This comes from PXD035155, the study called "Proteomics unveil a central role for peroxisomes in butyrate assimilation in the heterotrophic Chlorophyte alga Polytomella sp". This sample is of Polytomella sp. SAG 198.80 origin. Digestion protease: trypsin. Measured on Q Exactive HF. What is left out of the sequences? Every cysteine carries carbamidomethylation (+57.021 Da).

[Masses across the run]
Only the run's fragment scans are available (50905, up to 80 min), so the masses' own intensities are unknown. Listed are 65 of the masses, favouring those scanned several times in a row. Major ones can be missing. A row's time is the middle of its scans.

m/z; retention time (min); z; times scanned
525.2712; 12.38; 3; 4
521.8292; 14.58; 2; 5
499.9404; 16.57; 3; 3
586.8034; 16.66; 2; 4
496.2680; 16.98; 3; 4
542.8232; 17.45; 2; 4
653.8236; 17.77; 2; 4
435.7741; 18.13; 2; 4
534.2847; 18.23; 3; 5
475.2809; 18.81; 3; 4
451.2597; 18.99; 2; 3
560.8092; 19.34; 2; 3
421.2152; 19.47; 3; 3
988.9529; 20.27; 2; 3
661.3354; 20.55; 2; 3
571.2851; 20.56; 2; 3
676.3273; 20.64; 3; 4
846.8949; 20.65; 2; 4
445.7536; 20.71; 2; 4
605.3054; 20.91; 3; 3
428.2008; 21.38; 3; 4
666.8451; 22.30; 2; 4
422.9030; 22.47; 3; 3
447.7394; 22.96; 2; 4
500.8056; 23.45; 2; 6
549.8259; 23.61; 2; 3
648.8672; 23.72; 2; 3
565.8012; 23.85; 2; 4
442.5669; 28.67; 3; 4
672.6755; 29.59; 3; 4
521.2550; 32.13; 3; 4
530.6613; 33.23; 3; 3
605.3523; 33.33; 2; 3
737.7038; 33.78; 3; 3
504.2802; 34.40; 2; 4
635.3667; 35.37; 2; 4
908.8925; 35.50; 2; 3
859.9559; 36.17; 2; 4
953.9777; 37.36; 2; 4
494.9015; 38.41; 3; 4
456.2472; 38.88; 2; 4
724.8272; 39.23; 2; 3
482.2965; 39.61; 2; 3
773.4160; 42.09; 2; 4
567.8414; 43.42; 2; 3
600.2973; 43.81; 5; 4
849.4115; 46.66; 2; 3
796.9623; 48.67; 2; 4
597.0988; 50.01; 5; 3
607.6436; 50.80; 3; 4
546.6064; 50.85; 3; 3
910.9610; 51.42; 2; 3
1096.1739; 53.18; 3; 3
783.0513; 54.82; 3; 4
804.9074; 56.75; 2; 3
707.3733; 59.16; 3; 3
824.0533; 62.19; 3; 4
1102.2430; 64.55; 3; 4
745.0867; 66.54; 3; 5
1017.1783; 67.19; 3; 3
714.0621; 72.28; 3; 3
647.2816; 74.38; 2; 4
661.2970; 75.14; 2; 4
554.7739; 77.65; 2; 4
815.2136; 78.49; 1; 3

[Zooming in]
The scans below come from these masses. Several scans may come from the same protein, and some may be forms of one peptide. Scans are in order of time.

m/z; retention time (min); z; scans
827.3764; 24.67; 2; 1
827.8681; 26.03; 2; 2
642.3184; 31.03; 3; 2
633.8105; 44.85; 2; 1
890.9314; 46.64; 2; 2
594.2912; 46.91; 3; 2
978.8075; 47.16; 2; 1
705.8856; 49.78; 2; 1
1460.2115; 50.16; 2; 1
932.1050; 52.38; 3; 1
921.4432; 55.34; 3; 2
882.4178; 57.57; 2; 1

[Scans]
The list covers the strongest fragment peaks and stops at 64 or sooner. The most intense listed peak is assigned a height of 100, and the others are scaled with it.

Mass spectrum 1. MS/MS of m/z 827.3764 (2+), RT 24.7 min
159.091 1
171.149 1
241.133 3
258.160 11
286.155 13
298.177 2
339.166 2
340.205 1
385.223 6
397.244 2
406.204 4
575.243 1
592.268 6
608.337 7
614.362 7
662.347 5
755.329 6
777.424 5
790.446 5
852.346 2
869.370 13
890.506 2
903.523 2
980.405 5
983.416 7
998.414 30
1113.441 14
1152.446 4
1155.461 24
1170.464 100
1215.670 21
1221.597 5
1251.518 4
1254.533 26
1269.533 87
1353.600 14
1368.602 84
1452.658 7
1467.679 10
Ion assignments: {"406.204": "y4", "592.268": "y6 +GE", "755.329": "y7 +Y", "869.370": "y8 +N", "998.414": "y9 +E", "1113.441": "y10 +D", "1170.464": "y11 +G", "1269.533": "y12 +V", "1368.602": "y13 +V", "1467.679": "y14 +V", "286.155": "b2 +WV", "385.223": "b3 +V", "575.243": "y6-NH3", "852.346": "y8-NH3", "980.405": "y9-H2O", "1152.446": "y11-H2O", "1251.518": "y12-H2O", "258.160": "a2", "159.091": "Imm-W"}
What it could be:
1. WVVVGDENYGEGSSR [99%]

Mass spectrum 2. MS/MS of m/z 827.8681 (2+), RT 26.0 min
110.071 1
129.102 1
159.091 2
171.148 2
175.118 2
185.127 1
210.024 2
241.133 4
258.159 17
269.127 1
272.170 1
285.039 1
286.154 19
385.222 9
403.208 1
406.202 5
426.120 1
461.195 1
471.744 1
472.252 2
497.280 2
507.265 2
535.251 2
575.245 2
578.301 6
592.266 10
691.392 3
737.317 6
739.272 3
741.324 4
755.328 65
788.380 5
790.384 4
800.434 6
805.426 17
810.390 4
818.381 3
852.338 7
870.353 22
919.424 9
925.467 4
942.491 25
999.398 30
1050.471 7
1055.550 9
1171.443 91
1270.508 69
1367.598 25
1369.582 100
Compared with scan 1, this peptide measures about 0.98 Da heavier. The peaks in common include that scan's b2, b3, y4, y6 and y7. Moved by the same mass: scan 1's y8 to 870.353, y9 to 999.398, y11 to 1171.443, y12 to 1270.508, y13 to 1369.582.
Ion assignments: {"175.118": "y1 +R", "406.202": "y4 +GSS", "592.266": "y6 +GE", "755.328": "y7 +Y", "870.353": "y8 +N[+0.9840]", "999.398": "y9 +E", "1171.443": "y11 +GD", "1270.508": "y12 +V", "1369.582": "y13 +V", "286.154": "b2 +WV", "385.222": "b3 +V", "737.317": "y7-H2O", "852.338": "y8-H2O", "258.159": "a2", "159.091": "Imm-W"}
What it could be:
1. WVVVGDEN[+0.9840]YGEGSSR [99%]

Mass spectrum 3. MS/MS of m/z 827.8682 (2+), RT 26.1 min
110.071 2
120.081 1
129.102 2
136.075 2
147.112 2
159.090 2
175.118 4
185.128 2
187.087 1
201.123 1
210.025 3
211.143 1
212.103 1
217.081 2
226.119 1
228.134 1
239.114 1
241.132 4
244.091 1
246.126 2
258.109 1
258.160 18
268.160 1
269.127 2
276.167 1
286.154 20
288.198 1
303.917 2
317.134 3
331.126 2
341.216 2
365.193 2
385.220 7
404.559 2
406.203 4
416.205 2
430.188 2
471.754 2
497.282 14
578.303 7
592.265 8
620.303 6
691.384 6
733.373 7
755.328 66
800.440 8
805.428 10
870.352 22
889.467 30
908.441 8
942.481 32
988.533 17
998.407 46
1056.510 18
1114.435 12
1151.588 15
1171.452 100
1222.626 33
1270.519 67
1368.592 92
The same precursor as scan 2 and at about the same time. The peaks in common include scan 2's b3, y1, y4, y6, y7, y8, y11 and y12.
Ion assignments: {"175.118": "y1 +R", "406.203": "y4 +GSS", "592.265": "y6 +GE", "755.328": "y7 +Y", "870.352": "y8 +N[+0.9840]", "1114.435": "y10 +DE", "1171.452": "y11 +G", "1270.519": "y12 +V", "286.154": "b2 +WV", "385.220": "b3 +V", "258.160": "a2", "244.091": "int. GEG", "331.126": "int. GEGS", "136.075": "Imm-Y", "159.090": "Imm-W"}
What it could be:
1. WVVVGDEN[+0.9840]YGEGSSR [99%]

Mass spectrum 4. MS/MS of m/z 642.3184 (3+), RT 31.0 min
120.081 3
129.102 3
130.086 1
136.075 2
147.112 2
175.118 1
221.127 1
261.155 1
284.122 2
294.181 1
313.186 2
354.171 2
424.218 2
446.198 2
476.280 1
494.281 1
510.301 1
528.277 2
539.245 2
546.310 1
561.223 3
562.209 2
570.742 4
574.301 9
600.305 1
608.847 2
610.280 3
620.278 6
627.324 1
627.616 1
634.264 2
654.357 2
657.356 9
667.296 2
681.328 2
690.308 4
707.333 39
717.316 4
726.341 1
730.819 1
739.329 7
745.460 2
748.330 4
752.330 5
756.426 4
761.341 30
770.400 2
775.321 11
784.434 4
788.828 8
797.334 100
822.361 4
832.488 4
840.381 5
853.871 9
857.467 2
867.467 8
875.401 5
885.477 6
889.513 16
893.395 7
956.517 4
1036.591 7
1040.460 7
Ion assignments: {"147.112": "y1 +K", "261.155": "y2 +N", "424.218": "y3 +Y", "539.245": "y4 +D", "610.280": "y5 +A", "707.333": "y6 +P", "354.171": "y6^2+", "822.361": "y7 +D", "893.395": "y8 +A", "1040.460": "y9 +F", "574.301": "b5", "784.434": "b7 +PL", "885.477": "b8 +T", "129.102": "y1-H2O", "130.086": "y1-NH3", "690.308": "y6-NH3", "120.081": "b2-H2O^2+", "510.301": "b5-CH4SO", "867.467": "b8-H2O", "284.122": "int. ADP", "136.075": "Imm-Y"}
What it could be:
1. KQGM[+15.9949]LPLTFADPADYNK [99%]

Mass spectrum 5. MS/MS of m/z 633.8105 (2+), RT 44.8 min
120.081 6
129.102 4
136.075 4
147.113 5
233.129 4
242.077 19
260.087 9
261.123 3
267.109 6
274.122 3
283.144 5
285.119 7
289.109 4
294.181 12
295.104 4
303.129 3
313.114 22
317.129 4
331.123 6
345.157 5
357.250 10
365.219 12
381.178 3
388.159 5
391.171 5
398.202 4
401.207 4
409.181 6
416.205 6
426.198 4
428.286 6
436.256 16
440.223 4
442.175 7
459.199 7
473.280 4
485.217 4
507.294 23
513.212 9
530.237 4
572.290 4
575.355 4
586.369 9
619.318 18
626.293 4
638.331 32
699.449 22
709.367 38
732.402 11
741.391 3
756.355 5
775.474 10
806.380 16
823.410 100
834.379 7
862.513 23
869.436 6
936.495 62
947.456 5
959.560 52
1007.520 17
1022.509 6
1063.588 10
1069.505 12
Ion assignments: {"147.113": "y1 +K", "294.181": "y2 +F", "365.219": "y3 +A", "436.256": "y4 +A", "507.294": "y5 +A", "638.331": "y6 +M", "709.367": "y7 +A", "823.410": "y8 +N", "936.495": "y9 +L", "1007.520": "y10 +A", "260.087": "b3 +N[+0.9840]GS", "331.123": "b4 +A", "129.102": "y1-H2O", "806.380": "y8-NH3", "242.077": "b3-H2O", "313.114": "b4-H2O", "426.198": "b5-H2O", "303.129": "a4", "274.122": "int. AMA", "317.129": "int. NAM", "345.157": "int. AMAA", "120.081": "Imm-F"}
What it could be:
1. N[+0.9840]GSALNAMAAAFK [99%]

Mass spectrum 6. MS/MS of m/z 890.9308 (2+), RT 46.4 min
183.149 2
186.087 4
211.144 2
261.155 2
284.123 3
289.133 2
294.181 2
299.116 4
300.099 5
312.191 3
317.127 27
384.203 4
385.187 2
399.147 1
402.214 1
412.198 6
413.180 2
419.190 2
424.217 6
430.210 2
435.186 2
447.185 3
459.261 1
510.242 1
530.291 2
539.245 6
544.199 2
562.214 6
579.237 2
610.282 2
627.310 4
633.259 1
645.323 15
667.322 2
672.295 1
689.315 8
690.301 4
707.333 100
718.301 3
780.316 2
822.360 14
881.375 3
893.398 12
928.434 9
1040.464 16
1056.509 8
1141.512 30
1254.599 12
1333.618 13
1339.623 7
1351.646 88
Against scan 4, this peptide measures about 144.09 Da lighter. Recurring here: scan 4's y2, y3, y4, y5, y6, y7, y8 and y9. Shifted by that mass: scan 4's b5 to 430.210 (b4 here).
Ion assignments: {"261.155": "y2 +NK", "424.217": "y3 +Y", "539.245": "y4 +D", "610.282": "y5 +A", "707.333": "y6 +P", "822.360": "y7 +D", "893.398": "y8 +A", "1040.464": "y9 +F", "1141.512": "y10 +T", "1254.599": "y11 +L", "1351.646": "y12 +P", "186.087": "b2 +QG", "317.127": "b3 +M", "430.210": "b4 +L", "690.301": "y6-NH3", "667.322": "y12-H2O^2+", "299.116": "b3-H2O", "300.099": "b3-NH3", "412.198": "b4-H2O", "413.180": "b4-NH3", "510.242": "b5-NH3", "1056.509": "b10-H2O", "1339.623": "b13-H2O", "289.133": "a3", "402.214": "a4", "183.149": "int. LP-CO", "211.144": "int. LP", "284.123": "int. ADP", "294.181": "int. PLT-H2O", "312.191": "int. PLT", "399.147": "int. DPAD", "435.186": "int. TFAD", "447.185": "int. PADY", "459.261": "int. PLTF", "645.323": "int. PLTFAD"}
What it could be:
1. QGMLPLTFADPADYNK [99%]

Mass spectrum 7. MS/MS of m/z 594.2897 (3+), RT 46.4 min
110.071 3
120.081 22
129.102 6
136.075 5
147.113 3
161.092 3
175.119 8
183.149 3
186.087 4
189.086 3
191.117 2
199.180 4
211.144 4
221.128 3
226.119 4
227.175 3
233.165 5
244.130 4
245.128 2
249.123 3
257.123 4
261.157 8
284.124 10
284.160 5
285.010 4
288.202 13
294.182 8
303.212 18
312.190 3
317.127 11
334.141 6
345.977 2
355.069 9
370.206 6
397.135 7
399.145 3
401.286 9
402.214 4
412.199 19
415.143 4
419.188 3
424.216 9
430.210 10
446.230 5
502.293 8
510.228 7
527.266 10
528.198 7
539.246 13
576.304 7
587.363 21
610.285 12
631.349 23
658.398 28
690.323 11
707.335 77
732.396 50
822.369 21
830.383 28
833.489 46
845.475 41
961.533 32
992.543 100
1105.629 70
The same neutral mass as scan 6, at another charge and at about the same time. The peaks in common include that scan's b3, b4, y2, y3, y4, y5, y6 and y7.
Ion assignments: {"147.113": "y1 +K", "261.157": "y2 +N", "424.216": "y3 +Y", "539.246": "y4 +D", "610.285": "y5 +A", "707.335": "y6 +P", "822.369": "y7 +D", "186.087": "b2 +QG", "317.127": "b3 +M", "430.210": "b4 +L", "527.266": "b5 +P", "129.102": "y1-H2O", "244.130": "y2-NH3", "690.323": "y6-NH3", "412.199": "b4-H2O", "510.228": "b5-NH3", "402.214": "a4", "284.124": "int. ADP", "294.182": "int. PLT-H2O", "312.190": "int. PLT", "334.141": "int. FAD", "120.081": "Imm-F", "136.075": "Imm-Y"}
What it could be:
1. QGMLPLTFADPADYNK [99%]

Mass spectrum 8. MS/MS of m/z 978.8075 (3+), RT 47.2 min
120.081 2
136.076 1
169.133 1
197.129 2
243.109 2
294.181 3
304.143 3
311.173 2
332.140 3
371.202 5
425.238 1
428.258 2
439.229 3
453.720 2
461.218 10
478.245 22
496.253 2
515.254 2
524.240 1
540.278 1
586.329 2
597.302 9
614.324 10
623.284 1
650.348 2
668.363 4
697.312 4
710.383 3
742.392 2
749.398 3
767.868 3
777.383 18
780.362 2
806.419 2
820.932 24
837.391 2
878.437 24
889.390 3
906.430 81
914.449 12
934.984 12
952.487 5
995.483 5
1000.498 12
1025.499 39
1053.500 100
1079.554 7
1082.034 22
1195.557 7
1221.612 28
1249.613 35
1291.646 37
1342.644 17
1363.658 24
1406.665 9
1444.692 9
Ion assignments: {"294.181": "y2 +FK", "496.253": "y3 +W[+15.9949]", "597.302": "y4 +T", "710.383": "y5 +I", "952.487": "y7 +NQ", "1195.557": "y9 +NE", "1342.644": "y10 +F", "371.202": "b3 +RVD", "515.254": "b5 +GS", "614.324": "b6 +V", "777.383": "b7 +Y", "906.430": "b8 +E", "453.720": "b8^2+", "1053.500": "b9 +F", "1249.613": "b11 +PV", "1363.658": "b12 +N", "478.245": "y3-H2O", "120.081": "b2-NH3^2+", "889.390": "b8-NH3", "586.329": "a6", "878.437": "a8", "1025.499": "a9", "169.133": "int. PV-CO", "197.129": "int. PV", "243.109": "int. NQ", "311.173": "int. PVN", "439.229": "int. PVNQ", "540.278": "int. PVNQT", "136.076": "Imm-Y"}
What it could be:
1. RVDGSVYEFPVNQTFNENQITW[+15.9949]FK [90%]

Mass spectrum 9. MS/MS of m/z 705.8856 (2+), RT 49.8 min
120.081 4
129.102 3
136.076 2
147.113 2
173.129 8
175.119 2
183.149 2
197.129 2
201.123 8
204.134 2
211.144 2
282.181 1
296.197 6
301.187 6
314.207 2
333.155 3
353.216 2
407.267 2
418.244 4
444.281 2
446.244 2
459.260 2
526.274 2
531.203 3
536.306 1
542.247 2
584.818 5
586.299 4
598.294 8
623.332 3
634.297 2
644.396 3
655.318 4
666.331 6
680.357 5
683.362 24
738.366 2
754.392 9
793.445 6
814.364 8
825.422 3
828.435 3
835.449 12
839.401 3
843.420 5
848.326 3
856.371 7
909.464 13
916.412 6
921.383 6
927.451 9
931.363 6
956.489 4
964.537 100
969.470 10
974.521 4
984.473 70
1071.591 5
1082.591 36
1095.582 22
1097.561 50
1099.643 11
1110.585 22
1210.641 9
Ion assignments: {"147.113": "y1 +K", "204.134": "y2 +G", "301.187": "y3 +P", "814.364": "y7", "927.451": "y8 +L", "984.473": "y9 +G", "1097.561": "y10 +L", "1210.641": "y11 +I", "201.123": "b2 +LS", "314.207": "b3 +I", "835.449": "b8", "1110.585": "b10 +FQ", "129.102": "y1-H2O", "296.197": "b3-H2O", "173.129": "a2", "1082.591": "a10", "120.081": "Imm-F"}
What it could be:
1. LSILGLTDFQPGK with a sodium ion in place of a proton (+21.982 Da); the site is not settled [90%]

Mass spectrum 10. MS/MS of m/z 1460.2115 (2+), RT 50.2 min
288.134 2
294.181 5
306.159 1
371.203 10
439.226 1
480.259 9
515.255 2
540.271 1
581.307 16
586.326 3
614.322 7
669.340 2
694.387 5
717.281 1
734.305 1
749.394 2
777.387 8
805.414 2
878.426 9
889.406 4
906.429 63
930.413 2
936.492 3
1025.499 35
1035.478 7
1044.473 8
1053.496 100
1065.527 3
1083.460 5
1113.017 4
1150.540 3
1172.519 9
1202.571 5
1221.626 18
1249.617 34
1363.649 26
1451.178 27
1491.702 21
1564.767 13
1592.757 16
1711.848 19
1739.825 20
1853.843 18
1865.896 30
Ion assignments: {"294.181": "y2 +FK", "480.259": "y3 +W", "581.307": "y4 +T", "694.387": "y5 +I", "936.492": "y7 +NQ", "1065.527": "y8 +E", "1865.896": "y15", "1202.571": "y19^2+", "371.203": "b3 +RVD", "515.255": "b5 +GS", "614.322": "b6 +V", "777.387": "b7 +Y", "906.429": "b8 +E", "1053.496": "b9 +F", "1150.540": "b10 +P", "1249.617": "b11 +V", "1363.649": "b12 +N", "1491.702": "b13 +Q", "1592.757": "b14 +T", "1739.825": "b15 +F", "1113.017": "b19^2+", "805.414": "y6-NH3", "889.406": "b8-NH3", "1035.478": "b9-H2O", "586.326": "a6", "749.394": "a7", "1025.499": "a9", "1221.626": "a11", "1564.767": "a14", "1451.178": "p-NH3^2+", "288.134": "int. TW", "439.226": "int. PVNQ"}
What it could be:
1. RVDGSVYEFPVNQTFNENQITWFK via the M+1 peak [99%]

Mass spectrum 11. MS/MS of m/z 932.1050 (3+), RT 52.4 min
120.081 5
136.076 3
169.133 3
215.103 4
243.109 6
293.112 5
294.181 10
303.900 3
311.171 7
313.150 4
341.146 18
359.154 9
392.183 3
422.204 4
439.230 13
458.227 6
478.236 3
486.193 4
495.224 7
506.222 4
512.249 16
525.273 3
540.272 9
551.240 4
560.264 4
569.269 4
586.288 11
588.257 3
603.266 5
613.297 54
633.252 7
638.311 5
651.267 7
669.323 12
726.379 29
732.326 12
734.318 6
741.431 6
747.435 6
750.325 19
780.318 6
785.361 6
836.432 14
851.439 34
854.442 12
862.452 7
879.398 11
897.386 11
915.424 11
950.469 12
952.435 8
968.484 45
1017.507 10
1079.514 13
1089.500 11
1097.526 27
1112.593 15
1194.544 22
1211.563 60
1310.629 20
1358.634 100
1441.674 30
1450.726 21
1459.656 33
Ion assignments: {"294.181": "y2 +FK", "512.249": "y3 +W[+31.9898]", "613.297": "y4 +T", "726.379": "y5 +I", "854.442": "y6 +Q", "968.484": "y7 +N", "1097.526": "y8 +E", "1211.563": "y9 +N", "1358.634": "y10 +F", "215.103": "b2 +VD", "359.154": "b4 +GS", "458.227": "b5 +V", "750.325": "b7 +YE", "897.386": "b8 +F", "495.224": "y3-NH3", "836.432": "y6-H2O", "950.469": "y7-H2O", "1079.514": "y8-H2O", "1194.544": "y9-NH3", "1441.674": "y11-H2O", "785.361": "y12-H2O^2+", "341.146": "b4-H2O", "603.266": "b6-H2O", "732.326": "b7-H2O", "879.398": "b8-H2O", "243.109": "int. NQ", "293.112": "int. YE", "311.171": "int. PVN", "392.183": "int. VYE", "439.230": "int. PVNQ", "486.193": "int. NENQ", "120.081": "Imm-F", "136.076": "Imm-Y"}
What it could be:
1. VDGSVYEFPVNQTFNENQITW[+31.9898]FK [90%]

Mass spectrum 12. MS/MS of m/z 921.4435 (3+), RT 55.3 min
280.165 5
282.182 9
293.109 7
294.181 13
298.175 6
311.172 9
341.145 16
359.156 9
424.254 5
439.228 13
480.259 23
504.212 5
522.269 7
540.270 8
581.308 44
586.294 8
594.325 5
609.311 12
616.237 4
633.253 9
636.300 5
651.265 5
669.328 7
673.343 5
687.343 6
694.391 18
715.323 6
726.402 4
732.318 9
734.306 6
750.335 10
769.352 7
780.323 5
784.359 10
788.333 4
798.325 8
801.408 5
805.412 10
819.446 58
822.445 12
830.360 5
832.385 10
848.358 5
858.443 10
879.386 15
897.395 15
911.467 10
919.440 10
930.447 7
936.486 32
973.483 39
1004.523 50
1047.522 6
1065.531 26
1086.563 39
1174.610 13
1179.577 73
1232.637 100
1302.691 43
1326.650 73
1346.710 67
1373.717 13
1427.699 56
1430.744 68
Relative to scan 11, the neutral mass is about 31.98 Da lighter. Recurring here: that scan's b4, b7, b8 and y2. Moved by the same mass: that scan's y3 to 480.259, y4 to 581.308, y5 to 694.391, y6 to 822.445, y7 to 936.486.
Ion assignments: {"294.181": "y2 +FK", "480.259": "y3 +W", "581.308": "y4 +T", "694.391": "y5 +I", "822.445": "y6 +Q", "936.486": "y7 +N", "1065.531": "y8 +E", "1179.577": "y9 +N", "1326.650": "y10 +F", "1427.699": "y11 +T", "359.156": "b4", "750.335": "b7 +VYE", "897.395": "b8 +F", "805.412": "y6-NH3", "1047.522": "y8-H2O", "341.145": "b4-H2O", "732.318": "b7-H2O", "879.386": "b8-H2O", "311.172": "int. PVN", "439.228": "int. PVNQ", "687.343": "int. PVNQTF"}
What it could be:
1. VDGSVYEFPVNQTFNENQITWFK [99%]
Probably mixed in: VTVLGAAGGIGQPLSMLMK, 2+, precursor 922.01. Ions: y5 609.311, y7 819.446, y9 1004.523, y13 1302.691, y14 1373.717, y15 1430.744

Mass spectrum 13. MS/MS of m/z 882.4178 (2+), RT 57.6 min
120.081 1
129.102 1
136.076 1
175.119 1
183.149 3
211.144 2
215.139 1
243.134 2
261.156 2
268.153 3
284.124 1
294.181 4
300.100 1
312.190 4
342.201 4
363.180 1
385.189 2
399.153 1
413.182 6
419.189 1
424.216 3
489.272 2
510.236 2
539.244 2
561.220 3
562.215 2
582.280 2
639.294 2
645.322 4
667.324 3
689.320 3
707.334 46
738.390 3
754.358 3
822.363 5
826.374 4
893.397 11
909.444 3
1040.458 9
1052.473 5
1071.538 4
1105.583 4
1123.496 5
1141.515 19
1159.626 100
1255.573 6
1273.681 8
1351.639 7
Compared with scan 6, this peptide measures about 17.03 Da lighter. Shared peaks include that scan's y3, y4, y6, y7, y8, y9, y10 and y12. Shifted by that mass: that scan's b3 to 300.100, b4 to 413.182.
Ion assignments: {"261.156": "y2 +NK", "424.216": "y3 +Y", "539.244": "y4 +D", "707.334": "y6 +PA", "822.363": "y7 +D", "893.397": "y8 +A", "1040.458": "y9 +F", "1141.515": "y10 +T", "1351.639": "y12 +PL", "300.100": "b3 +[-17.0265]-QGM", "413.182": "b4 +L", "510.236": "b5 +P", "129.102": "y1-H2O", "689.320": "y6-H2O", "1123.496": "y10-H2O", "667.324": "y12-H2O^2+", "385.189": "a4", "183.149": "int. LP-CO", "211.144": "int. LP", "215.139": "int. LT", "284.124": "int. ADP", "294.181": "int. PLT-H2O", "312.190": "int. PLT", "645.322": "int. PLTFAD", "120.081": "Imm-F", "136.076": "Imm-Y"}
What it could be:
1. [-17.0265]-QGMLPLTFADPADYNK [99%]

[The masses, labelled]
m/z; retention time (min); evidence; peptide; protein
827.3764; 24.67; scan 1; WVVVGDENYGEGSSR; Aconitate hydratase (A0A7S0YT76)
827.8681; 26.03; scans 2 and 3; WVVVGDEN[+0.9840]YGEGSSR; Aconitate hydratase (A0A7S0YT76)
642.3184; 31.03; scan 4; KQGM[+15.9949]LPLTFADPADYNK; Aconitate hydratase (A0A7S0YT76)
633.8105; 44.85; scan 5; N[+0.9840]GSALNAMAAAFK; Aconitate hydratase (A0A7S0YT76)
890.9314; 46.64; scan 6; QGMLPLTFADPADYNK; Aconitate hydratase (A0A7S0YT76)
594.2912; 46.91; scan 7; QGMLPLTFADPADYNK; Aconitate hydratase (A0A7S0YT76)
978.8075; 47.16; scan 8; RVDGSVYEFPVNQTFNENQITW[+15.9949]FK; Aconitate hydratase (A0A7S0YT76)
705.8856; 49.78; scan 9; LSILGLTDFQPGK with a sodium ion in place of a proton (+21.982 Da) (unlocalised); Aconitate hydratase (A0A7S0YT76)
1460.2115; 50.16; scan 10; RVDGSVYEFPVNQTFNENQITWFK via the M+1 peak; Aconitate hydratase (A0A7S0YT76)
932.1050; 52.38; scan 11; VDGSVYEFPVNQTFNENQITW[+31.9898]FK; Aconitate hydratase (A0A7S0YT76)
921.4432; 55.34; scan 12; VDGSVYEFPVNQTFNENQITWFK; Aconitate hydratase (A0A7S0YT76)
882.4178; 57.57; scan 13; [-17.0265]-QGMLPLTFADPADYNK; Aconitate hydratase (A0A7S0YT76)

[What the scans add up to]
- Scans 1, 2, 3, 4, 5, 6, 7, 8, 9, 10, 11, 12 and 13: 7 peptides of Aconitate hydratase (PPAR00522_LOCUS18565, A0A7S0YT76, Polytomella parva). These scans cover residues 305-319, 349-365, 372-384 and 392-428 of its 433 residues.